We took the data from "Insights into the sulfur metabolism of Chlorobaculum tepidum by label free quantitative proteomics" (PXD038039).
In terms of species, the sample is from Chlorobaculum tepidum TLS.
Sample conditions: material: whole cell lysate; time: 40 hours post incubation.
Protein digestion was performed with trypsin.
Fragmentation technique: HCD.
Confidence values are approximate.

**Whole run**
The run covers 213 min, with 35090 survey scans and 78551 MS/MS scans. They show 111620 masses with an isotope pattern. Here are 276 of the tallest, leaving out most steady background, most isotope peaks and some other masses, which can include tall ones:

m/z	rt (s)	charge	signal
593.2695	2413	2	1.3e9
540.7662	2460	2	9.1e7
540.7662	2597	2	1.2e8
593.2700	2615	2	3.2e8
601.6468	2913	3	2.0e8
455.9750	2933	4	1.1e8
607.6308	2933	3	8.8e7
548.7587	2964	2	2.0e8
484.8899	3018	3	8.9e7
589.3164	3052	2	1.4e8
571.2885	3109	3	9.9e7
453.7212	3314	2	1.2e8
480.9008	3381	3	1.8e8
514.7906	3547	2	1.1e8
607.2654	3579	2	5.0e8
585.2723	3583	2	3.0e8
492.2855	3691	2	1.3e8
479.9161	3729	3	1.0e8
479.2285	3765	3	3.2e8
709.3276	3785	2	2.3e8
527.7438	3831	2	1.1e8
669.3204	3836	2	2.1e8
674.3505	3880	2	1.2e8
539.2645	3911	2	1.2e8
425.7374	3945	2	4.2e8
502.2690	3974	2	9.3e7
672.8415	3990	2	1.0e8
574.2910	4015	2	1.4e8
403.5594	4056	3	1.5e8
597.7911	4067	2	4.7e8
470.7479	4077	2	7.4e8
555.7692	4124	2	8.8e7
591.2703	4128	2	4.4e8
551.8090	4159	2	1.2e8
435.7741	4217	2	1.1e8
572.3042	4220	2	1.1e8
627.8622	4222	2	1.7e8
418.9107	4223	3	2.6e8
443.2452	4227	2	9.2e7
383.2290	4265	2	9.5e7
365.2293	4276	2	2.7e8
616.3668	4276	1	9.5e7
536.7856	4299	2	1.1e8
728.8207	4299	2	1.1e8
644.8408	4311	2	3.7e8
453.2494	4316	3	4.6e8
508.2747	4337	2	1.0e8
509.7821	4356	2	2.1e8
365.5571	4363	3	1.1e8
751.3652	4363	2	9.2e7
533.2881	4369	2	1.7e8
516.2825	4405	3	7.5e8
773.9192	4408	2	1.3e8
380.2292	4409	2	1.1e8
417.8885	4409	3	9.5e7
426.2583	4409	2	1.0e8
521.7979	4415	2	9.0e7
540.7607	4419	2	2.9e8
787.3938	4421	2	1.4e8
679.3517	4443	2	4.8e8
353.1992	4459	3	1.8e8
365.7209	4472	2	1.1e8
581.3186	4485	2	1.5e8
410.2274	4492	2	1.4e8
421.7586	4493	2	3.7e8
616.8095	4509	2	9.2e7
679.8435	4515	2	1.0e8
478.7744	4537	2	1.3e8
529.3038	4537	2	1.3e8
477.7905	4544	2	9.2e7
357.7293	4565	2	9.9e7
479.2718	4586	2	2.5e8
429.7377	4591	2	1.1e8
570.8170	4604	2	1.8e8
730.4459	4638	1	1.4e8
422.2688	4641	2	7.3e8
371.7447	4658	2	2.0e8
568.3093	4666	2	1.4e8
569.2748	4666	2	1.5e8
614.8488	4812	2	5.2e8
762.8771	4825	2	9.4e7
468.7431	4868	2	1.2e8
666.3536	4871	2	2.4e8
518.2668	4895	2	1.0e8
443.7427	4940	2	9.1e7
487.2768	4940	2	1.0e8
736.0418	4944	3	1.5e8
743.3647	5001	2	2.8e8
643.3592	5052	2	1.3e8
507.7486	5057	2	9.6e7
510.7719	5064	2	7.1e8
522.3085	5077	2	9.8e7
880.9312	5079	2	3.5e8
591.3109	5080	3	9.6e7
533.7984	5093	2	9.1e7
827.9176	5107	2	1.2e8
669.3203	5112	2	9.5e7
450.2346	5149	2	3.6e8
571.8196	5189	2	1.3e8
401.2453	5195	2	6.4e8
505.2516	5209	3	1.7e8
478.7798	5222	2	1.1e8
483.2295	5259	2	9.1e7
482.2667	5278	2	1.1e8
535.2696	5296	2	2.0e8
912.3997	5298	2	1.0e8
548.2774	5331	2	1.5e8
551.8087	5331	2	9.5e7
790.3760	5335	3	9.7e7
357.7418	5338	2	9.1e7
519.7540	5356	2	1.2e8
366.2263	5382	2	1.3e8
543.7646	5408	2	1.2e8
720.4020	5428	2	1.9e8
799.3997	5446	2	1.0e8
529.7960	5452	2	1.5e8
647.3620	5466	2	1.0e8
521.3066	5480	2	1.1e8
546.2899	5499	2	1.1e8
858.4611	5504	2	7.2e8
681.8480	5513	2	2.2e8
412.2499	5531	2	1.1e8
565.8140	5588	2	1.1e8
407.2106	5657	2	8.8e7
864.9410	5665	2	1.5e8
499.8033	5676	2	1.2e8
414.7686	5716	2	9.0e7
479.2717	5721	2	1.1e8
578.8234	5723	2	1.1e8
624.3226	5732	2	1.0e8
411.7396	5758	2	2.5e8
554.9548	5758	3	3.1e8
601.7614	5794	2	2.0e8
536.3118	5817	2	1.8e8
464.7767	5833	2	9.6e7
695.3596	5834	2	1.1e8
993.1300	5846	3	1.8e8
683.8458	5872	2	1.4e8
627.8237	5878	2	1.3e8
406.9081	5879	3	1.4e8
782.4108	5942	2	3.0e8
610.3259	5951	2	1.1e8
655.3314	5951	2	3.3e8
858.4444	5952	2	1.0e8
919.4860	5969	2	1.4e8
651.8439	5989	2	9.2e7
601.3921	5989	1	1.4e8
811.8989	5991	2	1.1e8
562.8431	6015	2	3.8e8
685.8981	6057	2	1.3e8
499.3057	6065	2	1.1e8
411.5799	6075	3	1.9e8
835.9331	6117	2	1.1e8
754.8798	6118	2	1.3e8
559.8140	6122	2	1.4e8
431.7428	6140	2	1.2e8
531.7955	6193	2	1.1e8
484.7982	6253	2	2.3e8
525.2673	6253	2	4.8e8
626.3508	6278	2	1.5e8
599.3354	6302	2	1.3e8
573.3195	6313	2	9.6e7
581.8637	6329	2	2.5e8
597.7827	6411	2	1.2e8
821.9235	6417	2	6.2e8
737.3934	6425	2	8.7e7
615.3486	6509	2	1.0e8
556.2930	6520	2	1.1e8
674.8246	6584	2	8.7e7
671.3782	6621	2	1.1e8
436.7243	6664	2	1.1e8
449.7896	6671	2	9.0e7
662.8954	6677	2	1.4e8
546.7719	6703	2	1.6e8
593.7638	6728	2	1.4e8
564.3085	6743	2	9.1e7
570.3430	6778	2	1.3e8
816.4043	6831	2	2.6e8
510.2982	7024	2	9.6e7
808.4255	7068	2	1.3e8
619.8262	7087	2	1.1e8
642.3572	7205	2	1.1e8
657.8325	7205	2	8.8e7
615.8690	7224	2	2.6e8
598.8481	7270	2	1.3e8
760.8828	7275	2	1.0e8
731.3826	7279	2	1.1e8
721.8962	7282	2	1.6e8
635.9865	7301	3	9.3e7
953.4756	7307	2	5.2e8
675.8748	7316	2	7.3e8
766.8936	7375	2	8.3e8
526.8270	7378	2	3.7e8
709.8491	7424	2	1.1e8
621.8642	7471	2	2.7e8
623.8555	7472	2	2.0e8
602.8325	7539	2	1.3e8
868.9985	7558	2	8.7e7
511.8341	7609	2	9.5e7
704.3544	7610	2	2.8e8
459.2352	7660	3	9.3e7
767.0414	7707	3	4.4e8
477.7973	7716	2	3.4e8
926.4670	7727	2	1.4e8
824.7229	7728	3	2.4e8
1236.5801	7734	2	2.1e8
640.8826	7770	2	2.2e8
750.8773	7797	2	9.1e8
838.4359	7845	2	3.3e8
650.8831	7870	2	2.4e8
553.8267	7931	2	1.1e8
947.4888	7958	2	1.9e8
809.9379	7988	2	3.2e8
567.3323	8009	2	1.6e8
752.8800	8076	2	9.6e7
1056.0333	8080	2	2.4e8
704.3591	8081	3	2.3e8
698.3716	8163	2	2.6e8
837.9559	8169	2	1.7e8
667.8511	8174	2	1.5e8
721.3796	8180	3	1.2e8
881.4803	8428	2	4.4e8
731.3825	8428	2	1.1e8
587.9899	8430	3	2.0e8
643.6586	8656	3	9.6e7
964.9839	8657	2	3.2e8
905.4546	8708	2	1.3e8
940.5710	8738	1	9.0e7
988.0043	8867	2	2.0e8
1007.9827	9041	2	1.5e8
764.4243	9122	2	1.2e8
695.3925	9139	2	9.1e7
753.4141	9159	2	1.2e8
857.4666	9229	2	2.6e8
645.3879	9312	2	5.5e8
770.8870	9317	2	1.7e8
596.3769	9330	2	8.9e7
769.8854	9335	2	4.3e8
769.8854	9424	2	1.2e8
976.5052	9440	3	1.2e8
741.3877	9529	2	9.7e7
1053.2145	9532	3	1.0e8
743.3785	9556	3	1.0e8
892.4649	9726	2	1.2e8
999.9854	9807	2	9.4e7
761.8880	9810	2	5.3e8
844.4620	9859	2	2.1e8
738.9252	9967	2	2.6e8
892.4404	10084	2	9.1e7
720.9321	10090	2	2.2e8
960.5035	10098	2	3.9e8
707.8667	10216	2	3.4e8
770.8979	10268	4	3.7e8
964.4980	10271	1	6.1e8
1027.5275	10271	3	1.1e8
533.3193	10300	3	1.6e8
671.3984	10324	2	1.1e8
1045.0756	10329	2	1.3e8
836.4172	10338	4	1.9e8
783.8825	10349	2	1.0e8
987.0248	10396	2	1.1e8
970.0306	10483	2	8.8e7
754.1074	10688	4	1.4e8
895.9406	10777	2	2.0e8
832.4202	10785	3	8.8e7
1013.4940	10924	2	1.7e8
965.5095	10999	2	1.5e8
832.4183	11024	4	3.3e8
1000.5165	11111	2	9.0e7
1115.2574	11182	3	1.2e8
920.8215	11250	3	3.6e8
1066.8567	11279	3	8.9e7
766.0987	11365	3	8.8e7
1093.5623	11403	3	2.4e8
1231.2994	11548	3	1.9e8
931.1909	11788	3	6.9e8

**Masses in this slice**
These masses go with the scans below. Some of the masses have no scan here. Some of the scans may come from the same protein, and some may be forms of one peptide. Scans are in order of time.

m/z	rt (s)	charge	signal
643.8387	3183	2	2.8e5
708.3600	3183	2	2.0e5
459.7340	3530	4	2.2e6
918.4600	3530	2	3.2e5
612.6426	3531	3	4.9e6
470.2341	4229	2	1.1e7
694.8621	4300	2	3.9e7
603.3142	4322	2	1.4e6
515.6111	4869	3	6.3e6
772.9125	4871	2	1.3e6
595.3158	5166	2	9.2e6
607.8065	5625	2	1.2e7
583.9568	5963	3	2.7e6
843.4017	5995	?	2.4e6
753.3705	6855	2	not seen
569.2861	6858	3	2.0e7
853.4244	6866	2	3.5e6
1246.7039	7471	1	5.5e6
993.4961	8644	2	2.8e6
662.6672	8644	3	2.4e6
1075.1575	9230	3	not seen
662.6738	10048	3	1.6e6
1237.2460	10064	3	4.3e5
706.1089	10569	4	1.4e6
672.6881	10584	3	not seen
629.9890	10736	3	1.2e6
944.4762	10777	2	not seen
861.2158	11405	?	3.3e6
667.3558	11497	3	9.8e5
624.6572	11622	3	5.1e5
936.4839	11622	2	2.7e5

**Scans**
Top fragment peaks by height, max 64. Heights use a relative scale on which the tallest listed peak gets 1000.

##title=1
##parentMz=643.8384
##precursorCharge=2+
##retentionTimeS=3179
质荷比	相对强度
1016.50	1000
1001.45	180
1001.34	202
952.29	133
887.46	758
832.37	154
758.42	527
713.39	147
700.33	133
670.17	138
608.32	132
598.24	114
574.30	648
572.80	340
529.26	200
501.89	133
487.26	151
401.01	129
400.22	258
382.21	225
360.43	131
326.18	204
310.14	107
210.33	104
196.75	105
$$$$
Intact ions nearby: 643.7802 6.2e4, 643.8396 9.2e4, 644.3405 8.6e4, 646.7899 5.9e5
Proposed peptide: AAKEELASGSPAR
How sure: firm
From: Outer membrane lipoprotein BamD-like domain-containing protein (CT0017, Q8KGF1)
Interpreted peaks:
- 487.26: y5+
- 574.30: y6+ +S
- 758.42: y8+ +LA
- 887.46: y9+ +E
- 1016.50: y10+ +E
- 572.80: y11++ +K
- 608.32: y12++ +A
- 400.22: b4+
- 529.26: b5+ +E
- 713.39: b7+ +LA
- 326.18: y3-NH3+
- 382.21: b4-H2O+

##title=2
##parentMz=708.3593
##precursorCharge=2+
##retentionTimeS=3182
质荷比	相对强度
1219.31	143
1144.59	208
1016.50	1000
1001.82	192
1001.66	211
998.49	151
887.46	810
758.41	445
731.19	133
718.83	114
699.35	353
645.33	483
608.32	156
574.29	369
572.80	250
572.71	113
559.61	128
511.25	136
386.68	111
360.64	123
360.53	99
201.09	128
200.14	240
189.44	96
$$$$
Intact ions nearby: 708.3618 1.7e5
Relative to scan 1, this peptide measures about 129.04 Da heavier. The two peak together, so the shorter may have broken off the longer in the ion source. The peaks in common include that scan's y6+, y8+, y9+, y10+, y11++ and y12++.
Proposed peptide: EAAKEELASGSPAR
How sure: firm
From: Outer membrane lipoprotein BamD-like domain-containing protein (CT0017, Q8KGF1)
Interpreted peaks:
- 574.29: y6+
- 645.33: y7+ +A
- 758.41: y8+ +L
- 887.46: y9+ +E
- 1016.50: y10+ +E
- 1144.59: y11+ +K
- 572.80: y11++
- 608.32: y12++ +A
- 201.09: b2+ +EA
- 998.49: y10-H2O+
- 511.25: b5-H2O+
- 699.35: prec-H2O++
- 200.14: internal AK

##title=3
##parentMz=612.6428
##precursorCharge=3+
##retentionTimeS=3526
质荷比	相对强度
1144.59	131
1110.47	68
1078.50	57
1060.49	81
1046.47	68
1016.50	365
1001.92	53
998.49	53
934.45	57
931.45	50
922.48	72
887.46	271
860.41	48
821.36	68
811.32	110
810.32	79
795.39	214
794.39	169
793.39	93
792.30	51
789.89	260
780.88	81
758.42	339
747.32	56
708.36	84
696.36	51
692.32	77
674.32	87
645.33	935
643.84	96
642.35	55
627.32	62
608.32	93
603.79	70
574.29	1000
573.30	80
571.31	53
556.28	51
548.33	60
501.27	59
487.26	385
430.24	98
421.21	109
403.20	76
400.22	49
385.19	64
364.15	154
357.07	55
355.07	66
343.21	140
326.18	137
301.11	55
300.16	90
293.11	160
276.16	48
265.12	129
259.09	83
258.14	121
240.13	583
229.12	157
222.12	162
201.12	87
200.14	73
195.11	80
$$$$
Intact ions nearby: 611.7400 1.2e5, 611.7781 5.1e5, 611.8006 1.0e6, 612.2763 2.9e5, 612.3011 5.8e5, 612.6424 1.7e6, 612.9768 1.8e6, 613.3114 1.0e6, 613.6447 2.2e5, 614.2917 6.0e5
Against scan 2, the neutral mass is about 420.20 Da heavier. The peaks in common include that scan's y6+, y7+, y8+, y9+, y10+, y11+ and y12++.
Proposed peptide: EKYEAAKEELASGSPAR
How sure: firm
From: Outer membrane lipoprotein BamD-like domain-containing protein (CT0017, Q8KGF1)
Interpreted peaks:
- 343.21: y3+ +PAR
- 430.24: y4+ +S
- 487.26: y5+ +G
- 574.29: y6+ +S
- 645.33: y7+ +A
- 758.42: y8+ +L
- 887.46: y9+ +E
- 1016.50: y10+ +E
- 1144.59: y11+ +K
- 608.32: y12++ +A
- 643.84: y13++ +A
- 708.36: y14++ +E
- 789.89: y15++ +Y
- 258.14: b2+ +EK
- 421.21: b3+ +Y
- 692.32: b6+ +EAA
- 1078.50: b9+ +KEE
- 326.18: y3-NH3+
- 556.28: y6-H2O+
- 627.32: y7-H2O+
- 998.49: y10-H2O+
- 780.88: y15-H2O++
- 240.13: b2-H2O+
- 403.20: b3-H2O+
- 674.32: b6-H2O+
- 931.45: b8-H2O+
- 1060.49: b9-H2O+
- 200.14: internal AK
- 259.09: internal EE
- 265.12: internal YE-CO
- 293.11: internal YE
- 364.15: internal YEA
- 400.22: internal EAAK

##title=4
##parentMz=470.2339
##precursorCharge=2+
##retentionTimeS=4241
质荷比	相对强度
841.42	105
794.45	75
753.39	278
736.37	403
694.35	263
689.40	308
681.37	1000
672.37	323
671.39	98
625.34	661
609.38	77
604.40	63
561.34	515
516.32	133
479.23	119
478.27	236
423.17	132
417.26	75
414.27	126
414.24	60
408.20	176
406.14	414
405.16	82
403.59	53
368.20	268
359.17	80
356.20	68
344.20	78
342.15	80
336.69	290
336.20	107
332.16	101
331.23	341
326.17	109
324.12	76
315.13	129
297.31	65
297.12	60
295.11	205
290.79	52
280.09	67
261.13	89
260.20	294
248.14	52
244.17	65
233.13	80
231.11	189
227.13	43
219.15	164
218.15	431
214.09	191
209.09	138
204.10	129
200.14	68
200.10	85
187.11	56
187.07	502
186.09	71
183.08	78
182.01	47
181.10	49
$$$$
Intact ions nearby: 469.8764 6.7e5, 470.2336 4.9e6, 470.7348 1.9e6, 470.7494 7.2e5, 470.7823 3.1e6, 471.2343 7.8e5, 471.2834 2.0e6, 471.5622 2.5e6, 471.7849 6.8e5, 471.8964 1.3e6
Proposed peptide: DAQFM[+15.9949]LAK
How sure: firm
From: Outer membrane lipoprotein BamD-like domain-containing protein (CT0017, Q8KGF1)
Interpreted peaks:
- 218.15: y2+ +AK
- 331.23: y3+ +L
- 478.27: y4+ +M[+15.9949]
- 625.34: y5+ +F
- 753.39: y6+ +Q
- 187.07: b2+ +DA
- 315.13: b3+ +Q
- 200.14: y2-H2O+
- 414.27: y4-CH4SO+
- 561.34: y5-CH4SO+
- 689.40: y6-CH4SO+
- 736.37: y6-NH3+
- 297.12: b3-H2O+
- 332.16: internal M[+15.9949]LA
- 408.20: internal FM[+15.9949]L
- 423.17: internal QFM[+15.9949]
- 479.23: internal FM[+15.9949]LA

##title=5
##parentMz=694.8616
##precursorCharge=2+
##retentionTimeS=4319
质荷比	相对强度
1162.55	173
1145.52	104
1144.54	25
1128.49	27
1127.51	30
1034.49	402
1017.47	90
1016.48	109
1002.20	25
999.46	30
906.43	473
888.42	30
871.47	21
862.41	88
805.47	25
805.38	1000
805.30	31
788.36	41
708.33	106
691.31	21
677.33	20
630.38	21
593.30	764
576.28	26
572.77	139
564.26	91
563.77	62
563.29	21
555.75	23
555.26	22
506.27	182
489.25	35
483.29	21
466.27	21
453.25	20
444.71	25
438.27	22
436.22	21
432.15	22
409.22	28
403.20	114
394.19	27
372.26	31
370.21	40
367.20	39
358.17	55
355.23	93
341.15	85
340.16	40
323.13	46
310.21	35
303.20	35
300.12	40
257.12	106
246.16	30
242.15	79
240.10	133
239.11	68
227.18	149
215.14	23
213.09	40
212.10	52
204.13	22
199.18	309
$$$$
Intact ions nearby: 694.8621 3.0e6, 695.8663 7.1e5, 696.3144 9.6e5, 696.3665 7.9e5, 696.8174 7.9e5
Proposed peptide: LLQQTPDSPYAR
How sure: firm
From: Outer membrane lipoprotein BamD-like domain-containing protein (CT0017, Q8KGF1)
Interpreted peaks:
- 246.16: y2+ +AR
- 409.22: y3+ +Y
- 506.27: y4+ +P
- 593.30: y5+ +S
- 708.33: y6+ +D
- 805.38: y7+ +P
- 403.20: y7++
- 906.43: y8+ +T
- 1034.49: y9+ +Q
- 1162.55: y10+ +Q
- 227.18: b2+ +LL
- 355.23: b3+ +Q
- 483.29: b4+ +Q
- 489.25: y4-NH3+
- 576.28: y5-NH3+
- 691.31: y6-NH3+
- 788.36: y7-NH3+
- 394.19: y7-H2O++
- 888.42: y8-H2O+
- 444.71: y8-H2O++
- 1016.48: y9-H2O+
- 1017.47: y9-NH3+
- 1144.54: y10-H2O+
- 1145.52: y10-NH3+
- 572.77: y10-H2O++
- 466.27: b4-NH3+
- 199.18: a2+
- 213.09: internal PD
- 242.15: internal LQ
- 257.12: internal QQ
- 300.12: internal PDS
- 340.16: internal QQT-H2O
- 358.17: internal QQT
- 370.21: internal LQQ

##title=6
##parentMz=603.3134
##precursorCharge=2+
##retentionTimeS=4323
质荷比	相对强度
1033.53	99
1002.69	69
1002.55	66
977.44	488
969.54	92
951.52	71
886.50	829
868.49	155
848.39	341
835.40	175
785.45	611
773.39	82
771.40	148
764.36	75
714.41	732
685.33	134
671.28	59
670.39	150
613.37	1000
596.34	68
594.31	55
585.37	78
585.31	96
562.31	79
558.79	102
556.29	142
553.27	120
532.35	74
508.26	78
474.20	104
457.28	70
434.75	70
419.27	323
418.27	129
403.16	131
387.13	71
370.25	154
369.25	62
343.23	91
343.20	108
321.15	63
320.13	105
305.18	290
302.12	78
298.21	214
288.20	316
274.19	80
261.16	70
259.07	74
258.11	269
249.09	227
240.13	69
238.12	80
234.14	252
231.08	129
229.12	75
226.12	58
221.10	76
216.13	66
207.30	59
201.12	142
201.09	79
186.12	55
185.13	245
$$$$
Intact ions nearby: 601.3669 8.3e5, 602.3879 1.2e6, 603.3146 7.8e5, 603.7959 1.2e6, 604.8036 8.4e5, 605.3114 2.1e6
Proposed peptide: ATM[+15.9949]TATPVELR
How sure: firm
From: Outer membrane lipoprotein BamD-like domain-containing protein (CT0017, Q8KGF1)
Interpreted peaks:
- 288.20: y2+ +LR
- 613.37: y5+ +PVE
- 714.41: y6+ +T
- 785.45: y7+ +A
- 886.50: y8+ +T
- 1033.53: y9+ +M[+15.9949]
- 320.13: b3+ +ATM[+15.9949]
- 596.34: y5-NH3+
- 868.49: y8-H2O+
- 434.75: y8-H2O++
- 969.54: y9-CH4SO+
- 508.26: y9-H2O++
- 558.79: y10-H2O++
- 302.12: b3-H2O+
- 403.16: b4-H2O+
- 474.20: b5-H2O+
- 594.31: prec-H2O++
- 201.12: internal VE-CO
- 221.10: internal TM[+15.9949]-CO
- 229.12: internal VE
- 231.08: internal TM[+15.9949]-H2O
- 249.09: internal TM[+15.9949]

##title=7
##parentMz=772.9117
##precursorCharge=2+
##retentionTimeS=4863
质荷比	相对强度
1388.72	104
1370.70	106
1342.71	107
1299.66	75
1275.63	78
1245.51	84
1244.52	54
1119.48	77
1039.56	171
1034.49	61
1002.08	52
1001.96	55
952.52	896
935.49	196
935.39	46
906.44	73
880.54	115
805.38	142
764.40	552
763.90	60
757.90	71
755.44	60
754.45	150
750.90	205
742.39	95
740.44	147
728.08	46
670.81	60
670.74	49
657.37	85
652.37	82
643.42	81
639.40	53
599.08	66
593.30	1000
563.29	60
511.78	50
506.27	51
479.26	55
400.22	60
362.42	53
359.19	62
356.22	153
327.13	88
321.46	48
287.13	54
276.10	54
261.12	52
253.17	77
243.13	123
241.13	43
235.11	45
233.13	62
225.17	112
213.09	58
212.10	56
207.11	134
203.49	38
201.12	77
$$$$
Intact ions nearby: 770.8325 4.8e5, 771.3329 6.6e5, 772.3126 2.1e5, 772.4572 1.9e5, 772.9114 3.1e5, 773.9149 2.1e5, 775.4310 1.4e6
Compared with scan 5, this peptide measures about 156.10 Da heavier. Recurring here: scan 5's y4+, y5+, y7+, y8+ and y9+. Moved by the same mass: that scan's b4+ to 639.40 (b5+ here).
Proposed peptide: RLLQQTPDSPYAR
How sure: firm
From: Outer membrane lipoprotein BamD-like domain-containing protein (CT0017, Q8KGF1)
Interpreted peaks:
- 506.27: y4+
- 593.30: y5+ +S
- 805.38: y7+ +PD
- 906.44: y8+ +T
- 1034.49: y9+ +Q
- 1275.63: y11+ +LQ
- 1388.72: y12+ +L
- 639.40: b5+
- 740.44: b6+ +T
- 952.52: b8+ +PD
- 1039.56: b9+ +S
- 1299.66: b11+ +PY
- 1370.70: b12+ +A
- 253.17: b2-NH3+
- 935.49: b8-NH3+
- 511.78: b9-NH3++
- 1342.71: a12+
- 763.90: prec-H2O++
- 764.40: prec-NH3++
- 207.11: internal YA-CO
- 213.09: internal PD
- 233.13: internal PY-CO
- 235.11: internal YA
- 261.12: internal PY

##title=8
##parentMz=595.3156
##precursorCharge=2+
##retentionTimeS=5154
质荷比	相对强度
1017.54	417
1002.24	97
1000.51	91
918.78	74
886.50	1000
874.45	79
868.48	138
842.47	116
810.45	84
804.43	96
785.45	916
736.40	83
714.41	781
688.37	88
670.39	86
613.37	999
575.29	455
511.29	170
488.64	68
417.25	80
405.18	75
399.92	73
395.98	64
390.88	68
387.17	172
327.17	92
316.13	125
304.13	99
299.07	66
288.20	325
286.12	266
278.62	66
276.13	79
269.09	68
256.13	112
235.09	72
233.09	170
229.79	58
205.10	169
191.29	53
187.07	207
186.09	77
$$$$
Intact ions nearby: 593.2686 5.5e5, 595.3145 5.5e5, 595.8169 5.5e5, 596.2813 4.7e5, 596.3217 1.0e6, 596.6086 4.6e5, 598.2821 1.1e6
Against scan 6, this peptide measures about 16.00 Da lighter. Shared peaks include that scan's y2+, y5+, y6+, y7+ and y8+. Moved by the same mass: scan 6's b3+ to 304.13, y9+ to 1017.54.
Proposed peptide: ATMTATPVELR
How sure: firm
From: Outer membrane lipoprotein BamD-like domain-containing protein (CT0017, Q8KGF1)
Interpreted peaks:
- 288.20: y2+ +LR
- 417.25: y3+ +E
- 613.37: y5+ +PV
- 714.41: y6+ +T
- 785.45: y7+ +A
- 886.50: y8+ +T
- 1017.54: y9+ +M
- 304.13: b3+ +ATM
- 405.18: b4+ +T
- 868.48: y8-H2O+
- 1000.51: y9-NH3+
- 286.12: b3-H2O+
- 387.17: b4-H2O+
- 276.13: a3+
- 205.10: internal TM-CO
- 233.09: internal TM

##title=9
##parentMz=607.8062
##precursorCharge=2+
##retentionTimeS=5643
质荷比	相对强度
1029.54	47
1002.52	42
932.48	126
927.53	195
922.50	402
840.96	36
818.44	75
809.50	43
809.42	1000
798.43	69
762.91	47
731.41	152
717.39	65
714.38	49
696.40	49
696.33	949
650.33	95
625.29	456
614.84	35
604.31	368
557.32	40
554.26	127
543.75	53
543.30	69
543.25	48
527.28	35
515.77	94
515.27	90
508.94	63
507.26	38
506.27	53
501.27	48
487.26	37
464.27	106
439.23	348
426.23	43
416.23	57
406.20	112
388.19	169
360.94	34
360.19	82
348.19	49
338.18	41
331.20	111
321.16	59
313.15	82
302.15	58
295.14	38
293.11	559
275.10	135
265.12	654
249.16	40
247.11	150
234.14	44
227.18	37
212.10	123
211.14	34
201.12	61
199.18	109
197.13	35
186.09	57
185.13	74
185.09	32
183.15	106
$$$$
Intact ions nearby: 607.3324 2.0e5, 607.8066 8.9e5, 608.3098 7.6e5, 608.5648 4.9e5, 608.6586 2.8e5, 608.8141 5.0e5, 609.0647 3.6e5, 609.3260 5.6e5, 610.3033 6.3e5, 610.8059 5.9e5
Proposed peptide: EYILAADTYR
How sure: firm
From: Outer membrane lipoprotein BamD-like domain-containing protein (CT0017, Q8KGF1)
Interpreted peaks:
- 338.18: y2+ +YR
- 439.23: y3+ +T
- 554.26: y4+ +D
- 625.29: y5+ +A
- 313.15: y5++
- 696.33: y6+ +A
- 809.42: y7+ +L
- 922.50: y8+ +I
- 293.11: b2+ +EY
- 406.20: b3+ +I
- 321.16: y2-NH3+
- 275.10: b2-H2O+
- 388.19: b3-H2O+
- 501.27: b4-H2O+
- 265.12: a2+
- 185.13: internal LA
- 199.18: internal IL-CO
- 227.18: internal IL

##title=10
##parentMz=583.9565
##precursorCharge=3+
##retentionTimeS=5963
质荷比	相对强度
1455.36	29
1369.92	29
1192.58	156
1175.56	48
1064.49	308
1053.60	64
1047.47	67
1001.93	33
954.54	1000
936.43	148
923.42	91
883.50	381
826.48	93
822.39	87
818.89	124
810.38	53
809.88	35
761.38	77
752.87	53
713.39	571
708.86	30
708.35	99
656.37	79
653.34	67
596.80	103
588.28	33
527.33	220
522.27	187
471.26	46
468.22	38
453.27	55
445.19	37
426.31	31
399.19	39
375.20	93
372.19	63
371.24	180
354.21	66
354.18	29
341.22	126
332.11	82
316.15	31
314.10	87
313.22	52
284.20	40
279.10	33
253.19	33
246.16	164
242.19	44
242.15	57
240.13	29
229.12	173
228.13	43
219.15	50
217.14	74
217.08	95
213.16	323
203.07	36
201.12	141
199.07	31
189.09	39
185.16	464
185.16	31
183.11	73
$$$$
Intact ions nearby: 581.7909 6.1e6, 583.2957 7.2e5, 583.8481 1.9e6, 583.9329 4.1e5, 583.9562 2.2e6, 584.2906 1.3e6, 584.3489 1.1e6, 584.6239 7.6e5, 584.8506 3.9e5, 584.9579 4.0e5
Proposed peptide: IDSEIKQNNWFEAR
How sure: firm
From: Outer membrane lipoprotein BamD-like domain-containing protein (CT0017, Q8KGF1)
Interpreted peaks:
- 246.16: y2+ +AR
- 375.20: y3+ +E
- 522.27: y4+ +F
- 708.35: y5+ +W
- 822.39: y6+ +N
- 936.43: y7+ +N
- 1064.49: y8+ +Q
- 1192.58: y9+ +K
- 596.80: y9++
- 653.34: y10++ +I
- 761.38: y12++ +SE
- 818.89: y13++ +D
- 229.12: b2+ +ID
- 316.15: b3+ +S
- 445.19: b4+ +E
- 1047.47: y8-NH3+
- 1175.56: y9-NH3+
- 588.28: y9-NH3++
- 708.86: y11-H2O++
- 809.88: y13-H2O++
- 810.38: y13-NH3++
- 201.12: a2+
- 314.10: internal DSE-H2O
- 332.11: internal DSE
Likely co-fragmented peptide: IVAGLGEGVPVR/2 at m/z 583.85, with b2+ 213.16, b3+ 284.20, b4+ 341.22, y3+ 371.24, y5+ 527.33, y6+ 656.37, y7+ 713.39, y8+ 826.48, y9+ 883.50, y10+ 954.54, y11+ 1053.60

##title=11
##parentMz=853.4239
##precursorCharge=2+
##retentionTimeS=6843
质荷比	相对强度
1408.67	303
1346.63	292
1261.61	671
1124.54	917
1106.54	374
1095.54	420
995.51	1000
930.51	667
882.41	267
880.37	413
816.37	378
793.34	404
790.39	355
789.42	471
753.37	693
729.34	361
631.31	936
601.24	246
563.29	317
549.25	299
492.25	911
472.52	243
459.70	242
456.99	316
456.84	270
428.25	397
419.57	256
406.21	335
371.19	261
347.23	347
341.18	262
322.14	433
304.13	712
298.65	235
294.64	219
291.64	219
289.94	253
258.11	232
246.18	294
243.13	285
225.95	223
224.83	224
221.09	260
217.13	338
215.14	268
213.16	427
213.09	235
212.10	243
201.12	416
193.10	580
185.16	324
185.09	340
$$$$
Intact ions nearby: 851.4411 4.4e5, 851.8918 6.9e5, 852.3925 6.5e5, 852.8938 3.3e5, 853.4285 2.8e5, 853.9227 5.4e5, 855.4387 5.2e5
Proposed peptide: LSPFHELDQEYTVK
How sure: firm
From: Outer membrane lipoprotein BamD-like domain-containing protein (CT0017, Q8KGF1)
Interpreted peaks:
- 246.18: y2+ +VK
- 347.23: y3+ +T
- 882.41: y7+
- 995.51: y8+ +L
- 1124.54: y9+ +E
- 1261.61: y10+ +H
- 631.31: y10++
- 1408.67: y11+ +F
- 753.37: y12++ +P
- 201.12: b2+ +LS
- 1106.54: y9-H2O+

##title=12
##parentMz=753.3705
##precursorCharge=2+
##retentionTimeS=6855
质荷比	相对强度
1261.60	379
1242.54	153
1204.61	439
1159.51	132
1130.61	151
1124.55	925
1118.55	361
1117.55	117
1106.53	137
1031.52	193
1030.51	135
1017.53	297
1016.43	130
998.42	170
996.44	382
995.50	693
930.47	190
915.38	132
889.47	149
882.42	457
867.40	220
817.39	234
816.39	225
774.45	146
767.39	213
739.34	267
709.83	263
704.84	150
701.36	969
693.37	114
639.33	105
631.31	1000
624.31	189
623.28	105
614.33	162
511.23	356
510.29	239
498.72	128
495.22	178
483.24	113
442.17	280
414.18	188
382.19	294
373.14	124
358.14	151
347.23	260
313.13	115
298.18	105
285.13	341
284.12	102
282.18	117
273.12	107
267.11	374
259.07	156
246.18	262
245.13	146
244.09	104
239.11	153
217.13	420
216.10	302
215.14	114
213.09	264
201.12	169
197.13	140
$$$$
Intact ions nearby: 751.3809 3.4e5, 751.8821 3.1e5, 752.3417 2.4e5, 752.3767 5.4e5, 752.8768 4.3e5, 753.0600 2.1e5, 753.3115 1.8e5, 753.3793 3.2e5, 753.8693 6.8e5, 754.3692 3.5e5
Relative to scan 11, the neutral mass is about 200.11 Da lighter. Shared peaks include scan 11's y2+, y3+, y7+, y8+, y9+, y10+ and y10++.
Proposed peptide: PFHELDQEYTVK
How sure: firm
From: Outer membrane lipoprotein BamD-like domain-containing protein (CT0017, Q8KGF1)
Interpreted peaks:
- 246.18: y2+ +VK
- 347.23: y3+ +T
- 510.29: y4+ +Y
- 639.33: y5+ +E
- 767.39: y6+ +Q
- 882.42: y7+ +D
- 995.50: y8+ +L
- 1124.55: y9+ +E
- 1261.60: y10+ +H
- 631.31: y10++
- 704.84: y11++ +F
- 245.13: b2+ +PF
- 382.19: b3+ +H
- 511.23: b4+ +E
- 624.31: b5+ +L
- 739.34: b6+ +D
- 867.40: b7+ +Q
- 996.44: b8+ +E
- 498.72: b8++
- 1159.51: b9+ +Y
- 1106.53: y9-H2O+
- 1242.54: b10-H2O+
- 217.13: a2+
- 483.24: a4+
- 201.12: internal TV
- 216.10: internal DQ-CO
- 239.11: internal HE-CO
- 244.09: internal DQ
- 267.11: internal HE
- 285.13: internal FH
- 373.14: internal DQE
- 414.18: internal FHE
- 495.22: internal HELD

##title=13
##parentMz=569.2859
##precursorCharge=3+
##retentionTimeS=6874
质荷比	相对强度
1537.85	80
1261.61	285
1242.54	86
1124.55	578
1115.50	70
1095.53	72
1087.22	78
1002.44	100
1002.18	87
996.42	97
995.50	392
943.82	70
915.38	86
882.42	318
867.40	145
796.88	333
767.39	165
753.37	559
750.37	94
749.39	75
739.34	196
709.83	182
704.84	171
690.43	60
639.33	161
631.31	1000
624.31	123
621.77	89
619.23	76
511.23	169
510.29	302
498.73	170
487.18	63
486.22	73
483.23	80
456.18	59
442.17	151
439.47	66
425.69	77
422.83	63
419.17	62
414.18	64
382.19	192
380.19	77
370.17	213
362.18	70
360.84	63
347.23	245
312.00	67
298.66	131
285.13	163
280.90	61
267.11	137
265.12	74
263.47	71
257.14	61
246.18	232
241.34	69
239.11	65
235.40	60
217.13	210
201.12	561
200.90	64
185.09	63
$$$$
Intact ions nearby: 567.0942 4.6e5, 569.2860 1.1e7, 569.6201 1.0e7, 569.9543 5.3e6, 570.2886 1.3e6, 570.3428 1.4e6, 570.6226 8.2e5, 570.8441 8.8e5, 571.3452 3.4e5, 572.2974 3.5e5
Same neutral mass as scan 11, at another charge. The peaks in common include scan 11's y2+, y3+, y7+, y8+, y9+, y10+, y10++ and y12++.
Proposed peptide: LSPFHELDQEYTVK
How sure: firm
From: Outer membrane lipoprotein BamD-like domain-containing protein (CT0017, Q8KGF1)
Interpreted peaks:
- 246.18: y2+ +VK
- 347.23: y3+ +T
- 510.29: y4+ +Y
- 639.33: y5+ +E
- 767.39: y6+ +Q
- 882.42: y7+ +D
- 995.50: y8+ +L
- 1124.55: y9+ +E
- 1261.61: y10+ +H
- 631.31: y10++
- 704.84: y11++ +F
- 753.37: y12++ +P
- 796.88: y13++ +S
- 201.12: b2+ +LS
- 750.37: y6-NH3+
- 185.09: internal SP
- 239.11: internal HE-CO
- 257.14: internal FH-CO
- 265.12: internal YT
- 267.11: internal HE
- 285.13: internal FH
- 362.18: internal HEL-H2O
- 380.19: internal HEL
- 382.19: internal PFH
- 414.18: internal FHE
- 511.23: internal PFHE
- 624.31: internal PFHEL
- 739.34: internal PFHELD

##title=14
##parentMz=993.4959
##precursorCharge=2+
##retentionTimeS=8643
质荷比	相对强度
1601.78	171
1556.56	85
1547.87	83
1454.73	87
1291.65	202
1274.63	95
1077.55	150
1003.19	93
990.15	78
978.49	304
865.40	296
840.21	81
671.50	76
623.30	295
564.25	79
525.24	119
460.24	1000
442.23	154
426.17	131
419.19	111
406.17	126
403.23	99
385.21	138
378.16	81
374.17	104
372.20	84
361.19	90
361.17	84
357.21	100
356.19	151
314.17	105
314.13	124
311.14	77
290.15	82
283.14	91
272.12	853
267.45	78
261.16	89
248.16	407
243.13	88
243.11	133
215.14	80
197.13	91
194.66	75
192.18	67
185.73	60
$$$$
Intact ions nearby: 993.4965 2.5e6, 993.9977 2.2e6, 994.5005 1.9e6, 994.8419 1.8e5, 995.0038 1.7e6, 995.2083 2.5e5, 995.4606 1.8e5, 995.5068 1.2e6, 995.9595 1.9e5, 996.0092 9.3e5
Proposed peptide: AAEIFYDVVINQYPDTK
How sure: firm
From: Outer membrane lipoprotein BamD-like domain-containing protein (CT0017, Q8KGF1)
Interpreted peaks:
- 248.16: y2+ +TK
- 460.24: y4+ +PD
- 623.30: y5+ +Y
- 865.40: y7+ +NQ
- 978.49: y8+ +I
- 1077.55: y9+ +V
- 1291.65: y11+ +DV
- 1454.73: y12+ +Y
- 1601.78: y13+ +F
- 272.12: b3+ +AAE
- 385.21: b4+ +I
- 442.23: y4-H2O+
- 1274.63: y11-NH3+
- 357.21: a4+
- 215.14: internal EI-CO
- 243.11: internal NQ
- 243.13: internal EI
- 261.16: internal IF
- 283.14: internal FY-CO
- 311.14: internal FY
- 314.13: internal PDT
- 314.17: internal AEI
- 356.19: internal INQ
- 378.16: internal YDV
- 406.17: internal NQY
- 426.17: internal FYD
- 525.24: internal FYDV

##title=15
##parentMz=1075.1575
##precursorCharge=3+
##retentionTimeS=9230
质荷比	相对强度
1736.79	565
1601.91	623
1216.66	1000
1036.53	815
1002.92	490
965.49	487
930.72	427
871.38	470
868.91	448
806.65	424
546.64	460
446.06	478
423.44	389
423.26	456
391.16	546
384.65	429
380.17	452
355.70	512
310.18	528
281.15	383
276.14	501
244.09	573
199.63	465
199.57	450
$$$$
Proposed peptide: AINEFETYLDQYPSDDSAQAANDLELYK
How sure: tentative
From: Outer membrane lipoprotein BamD-like domain-containing protein (CT0017, Q8KGF1), if the peptide is right
Interpreted peaks:
- 310.18: y2+ +YK
- 423.26: y3+ +L
- 965.49: y8+
- 1036.53: y9+ +A
- 1736.79: y16+
- 868.91: y16++
- 391.16: internal NEF

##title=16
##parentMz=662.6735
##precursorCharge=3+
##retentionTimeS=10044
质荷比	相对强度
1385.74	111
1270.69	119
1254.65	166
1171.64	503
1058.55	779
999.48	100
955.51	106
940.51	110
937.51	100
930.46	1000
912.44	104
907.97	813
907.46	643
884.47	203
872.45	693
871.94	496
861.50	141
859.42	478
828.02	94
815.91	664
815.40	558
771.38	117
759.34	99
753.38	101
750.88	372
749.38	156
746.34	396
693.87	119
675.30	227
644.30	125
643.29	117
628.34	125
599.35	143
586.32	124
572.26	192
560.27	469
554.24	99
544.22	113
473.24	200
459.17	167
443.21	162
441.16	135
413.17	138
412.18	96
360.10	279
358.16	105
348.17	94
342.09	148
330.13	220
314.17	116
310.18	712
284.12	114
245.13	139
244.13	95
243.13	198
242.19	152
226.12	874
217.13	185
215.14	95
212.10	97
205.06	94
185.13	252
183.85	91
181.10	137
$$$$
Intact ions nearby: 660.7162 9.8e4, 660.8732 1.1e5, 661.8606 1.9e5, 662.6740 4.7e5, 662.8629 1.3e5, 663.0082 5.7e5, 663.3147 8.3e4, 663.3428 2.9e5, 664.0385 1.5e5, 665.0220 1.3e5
Proposed peptide: ATALEDDVLKALADSYYK
How sure: firm
From: Outer membrane lipoprotein BamD-like domain-containing protein (CT0017, Q8KGF1)
Interpreted peaks:
- 310.18: y2+ +YK
- 473.24: y3+ +Y
- 560.27: y4+ +S
- 675.30: y5+ +D
- 746.34: y6+ +A
- 859.42: y7+ +L
- 930.46: y8+ +A
- 1058.55: y9+ +K
- 1171.64: y10+ +L
- 586.32: y10++
- 1385.74: y12+ +DV
- 750.88: y13++ +D
- 815.40: y14++ +E
- 871.94: y15++ +L
- 907.46: y16++ +A
- 244.13: b3+ +ATA
- 912.44: y8-H2O+
- 226.12: b3-H2O+
- 185.13: internal AL
- 215.14: internal LE-CO
- 242.19: internal LK
- 243.13: internal LE
- 314.17: internal ALE
- 330.13: internal DDV
- 342.09: internal EDD-H2O
- 358.16: internal LED
- 360.10: internal EDD
- 443.21: internal DDVL
- 459.17: internal EDDV
- 815.91: y14++ M+1
- 872.45: y15++ M+1
- 907.97: y16++ M+1

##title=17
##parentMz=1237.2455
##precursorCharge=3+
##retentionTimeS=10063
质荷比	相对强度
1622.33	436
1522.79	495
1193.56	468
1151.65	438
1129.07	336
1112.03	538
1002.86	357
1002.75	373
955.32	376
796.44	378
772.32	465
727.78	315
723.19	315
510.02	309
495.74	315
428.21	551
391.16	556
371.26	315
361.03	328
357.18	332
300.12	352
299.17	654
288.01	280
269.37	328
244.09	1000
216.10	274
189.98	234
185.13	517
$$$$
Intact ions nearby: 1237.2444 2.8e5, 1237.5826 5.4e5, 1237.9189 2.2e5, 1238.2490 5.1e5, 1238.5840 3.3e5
Proposed peptide: AINEFETYLDQYPSDDSAQAANDLELYKNLMK
How sure: good
From: Outer membrane lipoprotein BamD-like domain-containing protein (CT0017, Q8KGF1)
Interpreted peaks:
- 796.44: y6+
- 1151.65: y9+ +LEL
- 1522.79: y13+
- 1112.03: y20++
- 1193.56: y21++ +Y
- 185.13: b2+ +AI
- 299.17: b3+ +N
- 428.21: b4+ +E
- 300.12: internal PSD
- 357.18: internal INE
- 391.16: internal NEF

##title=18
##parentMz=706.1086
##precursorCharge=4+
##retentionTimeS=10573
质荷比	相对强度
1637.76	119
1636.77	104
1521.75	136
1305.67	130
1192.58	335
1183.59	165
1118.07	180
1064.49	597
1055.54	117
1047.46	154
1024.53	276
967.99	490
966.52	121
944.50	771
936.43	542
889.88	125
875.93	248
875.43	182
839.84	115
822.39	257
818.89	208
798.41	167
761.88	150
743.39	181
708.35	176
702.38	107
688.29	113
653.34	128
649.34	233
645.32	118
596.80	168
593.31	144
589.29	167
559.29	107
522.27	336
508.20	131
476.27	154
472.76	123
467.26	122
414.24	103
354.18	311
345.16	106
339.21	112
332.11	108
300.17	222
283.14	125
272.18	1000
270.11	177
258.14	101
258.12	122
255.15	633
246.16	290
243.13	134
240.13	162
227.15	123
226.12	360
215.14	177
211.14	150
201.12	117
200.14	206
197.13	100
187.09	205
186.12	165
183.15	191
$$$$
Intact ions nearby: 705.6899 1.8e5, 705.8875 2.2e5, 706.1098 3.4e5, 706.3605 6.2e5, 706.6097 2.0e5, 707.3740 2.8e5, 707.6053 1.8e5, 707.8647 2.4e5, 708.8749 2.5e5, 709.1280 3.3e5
Proposed peptide: WLESAWIGKIDSEIKQNNWFEAR as its M+1 isotope
How sure: firm
From: Outer membrane lipoprotein BamD-like domain-containing protein (CT0017, Q8KGF1)
Interpreted peaks:
- 246.16: y2+ +AR
- 522.27: y4+ +FE
- 708.35: y5+ +W
- 822.39: y6+ +N
- 936.43: y7+ +N
- 1064.49: y8+ +Q
- 1192.58: y9+ +K
- 596.80: y9++
- 1305.67: y10+ +I
- 653.34: y10++
- 1521.75: y12+ +SE
- 1636.77: y13+ +D
- 818.89: y13++
- 875.43: y14++ +I
- 967.99: y16++ +GK
- 1024.53: y17++ +I
- 300.17: b2+ +WL
- 1047.46: y8-NH3+
- 272.18: a2+
- 186.12: internal GK
- 215.14: internal LE-CO
- 243.13: internal LE
- 258.12: internal AW
- 332.11: internal DSE
- 345.16: internal SAW
- 414.24: internal GKID
- 875.93: y14++ M+1

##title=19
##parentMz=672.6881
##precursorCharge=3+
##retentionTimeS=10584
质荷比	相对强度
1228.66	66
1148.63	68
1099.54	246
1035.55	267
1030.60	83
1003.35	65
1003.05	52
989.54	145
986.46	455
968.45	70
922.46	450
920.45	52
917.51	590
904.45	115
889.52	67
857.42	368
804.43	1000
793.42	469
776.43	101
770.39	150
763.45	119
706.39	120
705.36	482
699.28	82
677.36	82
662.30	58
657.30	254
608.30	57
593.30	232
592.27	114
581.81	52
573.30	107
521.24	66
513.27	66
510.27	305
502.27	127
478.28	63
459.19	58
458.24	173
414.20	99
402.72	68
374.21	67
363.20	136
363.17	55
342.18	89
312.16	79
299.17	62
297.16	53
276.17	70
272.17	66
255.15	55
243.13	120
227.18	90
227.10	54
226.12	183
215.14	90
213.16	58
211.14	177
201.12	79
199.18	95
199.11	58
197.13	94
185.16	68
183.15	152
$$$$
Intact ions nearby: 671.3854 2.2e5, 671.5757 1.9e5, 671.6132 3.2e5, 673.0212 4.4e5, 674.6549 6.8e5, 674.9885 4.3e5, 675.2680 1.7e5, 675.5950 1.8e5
Proposed peptide: KYNDAIVILESLM[+15.9949]FSTR
How sure: firm
From: Outer membrane lipoprotein BamD-like domain-containing protein (CT0017, Q8KGF1)
Interpreted peaks:
- 276.17: y2+ +TR
- 363.20: y3+ +S
- 510.27: y4+ +F
- 657.30: y5+ +M[+15.9949]
- 770.39: y6+ +L
- 857.42: y7+ +S
- 986.46: y8+ +E
- 1099.54: y9+ +L
- 521.24: b4+
- 592.27: b5+ +A
- 705.36: b6+ +I
- 804.43: b7+ +V
- 402.72: b7++
- 917.51: b8+ +I
- 1030.60: b9+ +L
- 593.30: y5-CH4SO+
- 706.39: y6-CH4SO+
- 793.42: y7-CH4SO+
- 922.46: y8-CH4SO+
- 968.45: y8-H2O+
- 1035.55: y9-CH4SO+
- 1148.63: y10-CH4SO+
- 1228.66: b11-H2O+
- 677.36: a6+
- 776.43: a7+
- 889.52: a8+
- 185.16: internal IV-CO
- 199.18: internal IL-CO
- 201.12: internal SL
- 213.16: internal IV
- 215.14: internal LE-CO
- 227.18: internal IL
- 243.13: internal LE
- 414.20: internal NDAI

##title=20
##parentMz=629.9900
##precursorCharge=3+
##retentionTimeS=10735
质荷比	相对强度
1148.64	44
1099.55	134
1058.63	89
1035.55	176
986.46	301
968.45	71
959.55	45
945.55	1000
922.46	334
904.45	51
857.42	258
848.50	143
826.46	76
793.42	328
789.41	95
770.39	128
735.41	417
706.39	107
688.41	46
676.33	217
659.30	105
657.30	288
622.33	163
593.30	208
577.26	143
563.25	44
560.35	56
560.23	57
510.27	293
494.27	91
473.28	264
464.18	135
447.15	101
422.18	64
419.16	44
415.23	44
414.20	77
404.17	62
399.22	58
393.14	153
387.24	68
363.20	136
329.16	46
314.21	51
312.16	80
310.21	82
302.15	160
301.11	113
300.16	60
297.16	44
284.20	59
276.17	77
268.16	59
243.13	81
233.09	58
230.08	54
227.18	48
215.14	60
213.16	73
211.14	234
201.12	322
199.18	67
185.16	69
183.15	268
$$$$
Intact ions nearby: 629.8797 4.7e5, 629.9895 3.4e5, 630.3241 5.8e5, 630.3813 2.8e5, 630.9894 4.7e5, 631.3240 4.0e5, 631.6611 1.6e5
Relative to scan 19, this peptide measures about 128.09 Da lighter. Recurring here: that scan's y2+, y3+, y4+, y5+, y6+, y7+, y8+ and y9+. Moved by the same mass: that scan's b4+ to 393.14 (b3+ here), b5+ to 464.18 (b4+ here), b6+ to 577.26 (b5+ here), b7+ to 676.33 (b6+ here), b8+ to 789.41 (b7+ here).
Proposed peptide: YNDAIVILESLM[+15.9949]FSTR
How sure: firm
From: Outer membrane lipoprotein BamD-like domain-containing protein (CT0017, Q8KGF1)
Interpreted peaks:
- 276.17: y2+ +TR
- 363.20: y3+ +S
- 510.27: y4+ +F
- 657.30: y5+ +M[+15.9949]
- 329.16: y5++
- 770.39: y6+ +L
- 857.42: y7+ +S
- 986.46: y8+ +E
- 1099.55: y9+ +L
- 393.14: b3+ +YND
- 464.18: b4+ +A
- 577.26: b5+ +I
- 676.33: b6+ +V
- 789.41: b7+ +I
- 593.30: y5-CH4SO+
- 297.16: y5-CH4SO++
- 706.39: y6-CH4SO+
- 793.42: y7-CH4SO+
- 922.46: y8-CH4SO+
- 968.45: y8-H2O+
- 1035.55: y9-CH4SO+
- 1148.64: y10-CH4SO+
- 447.15: b4-NH3+
- 560.23: b5-NH3+
- 659.30: b6-NH3+
- 284.20: internal AIV
- 300.16: internal DAI
- 301.11: internal NDA
- 399.22: internal DAIV
- 414.20: internal NDAI

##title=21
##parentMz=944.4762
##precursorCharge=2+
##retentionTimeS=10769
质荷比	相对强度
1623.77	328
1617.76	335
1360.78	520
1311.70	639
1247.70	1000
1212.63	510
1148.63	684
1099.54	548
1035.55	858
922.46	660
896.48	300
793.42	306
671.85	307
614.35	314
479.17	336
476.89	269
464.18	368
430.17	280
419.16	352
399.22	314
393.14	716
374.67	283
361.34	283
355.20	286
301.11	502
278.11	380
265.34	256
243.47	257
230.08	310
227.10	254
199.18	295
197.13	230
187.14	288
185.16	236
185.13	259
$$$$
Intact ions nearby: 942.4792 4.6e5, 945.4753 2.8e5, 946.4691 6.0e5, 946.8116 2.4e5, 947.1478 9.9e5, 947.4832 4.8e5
The same neutral mass as scan 20, in a different charge state. Shared peaks include scan 20's b3+, b4+ and y9+.
Proposed peptide: YNDAIVILESLM[+15.9949]FSTR
How sure: good
From: Outer membrane lipoprotein BamD-like domain-containing protein (CT0017, Q8KGF1)
Interpreted peaks:
- 1099.54: y9+
- 1212.63: y10+ +I
- 1311.70: y11+ +V
- 278.11: b2+ +YN
- 393.14: b3+ +D
- 464.18: b4+ +A
- 793.42: y7-CH4SO+
- 922.46: y8-CH4SO+
- 1035.55: y9-CH4SO+
- 1148.63: y10-CH4SO+
- 1247.70: y11-CH4SO+
- 1360.78: y12-CH4SO+
- 301.11: internal NDA
- 399.22: internal DAIV

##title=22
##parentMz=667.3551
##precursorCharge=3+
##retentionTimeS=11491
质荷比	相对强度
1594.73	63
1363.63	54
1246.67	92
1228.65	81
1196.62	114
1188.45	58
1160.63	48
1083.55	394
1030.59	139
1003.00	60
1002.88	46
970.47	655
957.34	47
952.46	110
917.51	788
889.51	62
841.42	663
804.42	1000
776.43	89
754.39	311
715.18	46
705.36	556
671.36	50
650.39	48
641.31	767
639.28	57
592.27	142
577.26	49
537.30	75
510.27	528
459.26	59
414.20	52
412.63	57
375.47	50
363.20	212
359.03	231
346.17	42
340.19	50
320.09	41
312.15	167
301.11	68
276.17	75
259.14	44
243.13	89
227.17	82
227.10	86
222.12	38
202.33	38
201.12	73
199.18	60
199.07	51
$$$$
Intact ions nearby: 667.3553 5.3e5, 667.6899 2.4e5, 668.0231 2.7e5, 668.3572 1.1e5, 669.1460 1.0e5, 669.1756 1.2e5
Compared with scan 19, the neutral mass is about 16.00 Da lighter. The peaks in common include that scan's b5+, b6+, b7+, b8+, b9+, y2+, y3+ and y4+. Moved by the same mass: scan 19's y5+ to 641.31, y6+ to 754.39, y7+ to 841.42, y8+ to 970.47, y9+ to 1083.55.
Proposed peptide: KYNDAIVILESLMFSTR
How sure: firm
From: Outer membrane lipoprotein BamD-like domain-containing protein (CT0017, Q8KGF1)
Interpreted peaks:
- 276.17: y2+ +TR
- 363.20: y3+ +S
- 510.27: y4+ +F
- 641.31: y5+ +M
- 754.39: y6+ +L
- 841.42: y7+ +S
- 970.47: y8+ +E
- 1083.55: y9+ +L
- 1196.62: y10+ +I
- 592.27: b5+
- 705.36: b6+ +I
- 804.42: b7+ +V
- 917.51: b8+ +I
- 459.26: b8++
- 1030.59: b9+ +L
- 1246.67: b11+ +ES
- 259.14: y2-NH3+
- 346.17: y3-NH3+
- 312.15: y5-H2O++
- 952.46: y8-H2O+
- 1228.65: b11-H2O+
- 776.43: a7+
- 889.51: a8+
- 199.18: internal IL-CO
- 201.12: internal SL
- 227.17: internal IL
- 243.13: internal LE
- 301.11: internal NDA
- 414.20: internal NDAI

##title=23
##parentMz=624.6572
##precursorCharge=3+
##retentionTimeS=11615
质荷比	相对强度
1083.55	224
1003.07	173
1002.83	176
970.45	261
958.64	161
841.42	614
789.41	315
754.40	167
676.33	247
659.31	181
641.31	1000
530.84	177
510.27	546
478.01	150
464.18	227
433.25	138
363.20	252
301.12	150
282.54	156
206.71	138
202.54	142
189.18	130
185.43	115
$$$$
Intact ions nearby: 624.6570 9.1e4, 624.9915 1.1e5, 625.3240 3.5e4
Against scan 20, the neutral mass is about 16.00 Da lighter. Recurring here: scan 20's b4+, b6+, b7+, y3+ and y4+. Moved by the same mass: scan 20's y5+ to 641.31, y6+ to 754.40, y7+ to 841.42, y8+ to 970.45, y9+ to 1083.55.
Proposed peptide: YNDAIVILESLMFSTR
How sure: firm
From: Outer membrane lipoprotein BamD-like domain-containing protein (CT0017, Q8KGF1)
Interpreted peaks:
- 363.20: y3+ +STR
- 510.27: y4+ +F
- 641.31: y5+ +M
- 754.40: y6+ +L
- 841.42: y7+ +S
- 970.45: y8+ +E
- 1083.55: y9+ +L
- 464.18: b4+
- 676.33: b6+ +IV
- 789.41: b7+ +I
- 659.31: b6-NH3+
- 301.12: internal NDA

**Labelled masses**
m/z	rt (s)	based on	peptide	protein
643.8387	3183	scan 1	AAKEELASGSPAR	Outer membrane lipoprotein BamD-like domain-containing protein (Q8KGF1)
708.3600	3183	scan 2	EAAKEELASGSPAR	Outer membrane lipoprotein BamD-like domain-containing protein (Q8KGF1)
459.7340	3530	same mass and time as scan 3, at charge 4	EKYEAAKEELASGSPAR	Outer membrane lipoprotein BamD-like domain-containing protein (Q8KGF1)
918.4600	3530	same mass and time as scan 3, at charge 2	EKYEAAKEELASGSPAR	Outer membrane lipoprotein BamD-like domain-containing protein (Q8KGF1)
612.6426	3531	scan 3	EKYEAAKEELASGSPAR	Outer membrane lipoprotein BamD-like domain-containing protein (Q8KGF1)
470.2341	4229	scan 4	DAQFM[+15.9949]LAK	Outer membrane lipoprotein BamD-like domain-containing protein (Q8KGF1)
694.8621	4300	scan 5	LLQQTPDSPYAR	Outer membrane lipoprotein BamD-like domain-containing protein (Q8KGF1)
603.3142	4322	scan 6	ATM[+15.9949]TATPVELR	Outer membrane lipoprotein BamD-like domain-containing protein (Q8KGF1)
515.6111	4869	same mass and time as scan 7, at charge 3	RLLQQTPDSPYAR	Outer membrane lipoprotein BamD-like domain-containing protein (Q8KGF1)
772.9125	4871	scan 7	RLLQQTPDSPYAR	Outer membrane lipoprotein BamD-like domain-containing protein (Q8KGF1)
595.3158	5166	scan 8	ATMTATPVELR	Outer membrane lipoprotein BamD-like domain-containing protein (Q8KGF1)
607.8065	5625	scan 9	EYILAADTYR	Outer membrane lipoprotein BamD-like domain-containing protein (Q8KGF1)
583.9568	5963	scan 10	IDSEIKQNNWFEAR	Outer membrane lipoprotein BamD-like domain-containing protein (Q8KGF1)
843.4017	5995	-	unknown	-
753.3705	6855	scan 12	PFHELDQEYTVK	Outer membrane lipoprotein BamD-like domain-containing protein (Q8KGF1)
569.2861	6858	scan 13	LSPFHELDQEYTVK	Outer membrane lipoprotein BamD-like domain-containing protein (Q8KGF1)
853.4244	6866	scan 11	LSPFHELDQEYTVK	Outer membrane lipoprotein BamD-like domain-containing protein (Q8KGF1)
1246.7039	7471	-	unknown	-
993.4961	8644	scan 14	AAEIFYDVVINQYPDTK	Outer membrane lipoprotein BamD-like domain-containing protein (Q8KGF1)
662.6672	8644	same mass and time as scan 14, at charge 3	AAEIFYDVVINQYPDTK	Outer membrane lipoprotein BamD-like domain-containing protein (Q8KGF1)
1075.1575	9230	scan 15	AINEFETYLDQYPSDDSAQAANDLELYK (uncertain)	Outer membrane lipoprotein BamD-like domain-containing protein (Q8KGF1), if the peptide is right
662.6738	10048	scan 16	ATALEDDVLKALADSYYK	Outer membrane lipoprotein BamD-like domain-containing protein (Q8KGF1)
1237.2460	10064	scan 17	AINEFETYLDQYPSDDSAQAANDLELYKNLMK	Outer membrane lipoprotein BamD-like domain-containing protein (Q8KGF1)
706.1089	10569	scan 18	WLESAWIGKIDSEIKQNNWFEAR as its M+1 isotope	Outer membrane lipoprotein BamD-like domain-containing protein (Q8KGF1)
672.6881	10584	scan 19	KYNDAIVILESLM[+15.9949]FSTR	Outer membrane lipoprotein BamD-like domain-containing protein (Q8KGF1)
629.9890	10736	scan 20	YNDAIVILESLM[+15.9949]FSTR	Outer membrane lipoprotein BamD-like domain-containing protein (Q8KGF1)
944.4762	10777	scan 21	YNDAIVILESLM[+15.9949]FSTR	Outer membrane lipoprotein BamD-like domain-containing protein (Q8KGF1)
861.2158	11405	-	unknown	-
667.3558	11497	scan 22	KYNDAIVILESLMFSTR	Outer membrane lipoprotein BamD-like domain-containing protein (Q8KGF1)
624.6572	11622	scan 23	YNDAIVILESLMFSTR	Outer membrane lipoprotein BamD-like domain-containing protein (Q8KGF1)
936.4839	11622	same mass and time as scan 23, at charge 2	YNDAIVILESLMFSTR	Outer membrane lipoprotein BamD-like domain-containing protein (Q8KGF1)

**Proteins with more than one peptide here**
- Scans 1, 2, 3, 4, 5, 6, 7, 8, 9, 10, 11, 12, 13, 14, 16, 17, 18, 19, 20, 21, 22 and 23: 17 peptides of Outer membrane lipoprotein BamD-like domain-containing protein (CT0017, Q8KGF1). These scans cover residues 108-118, 130-164, 167-197, 202-247, 257-273 and 305-344 of its 382 residues. Scan 15 may belong here too.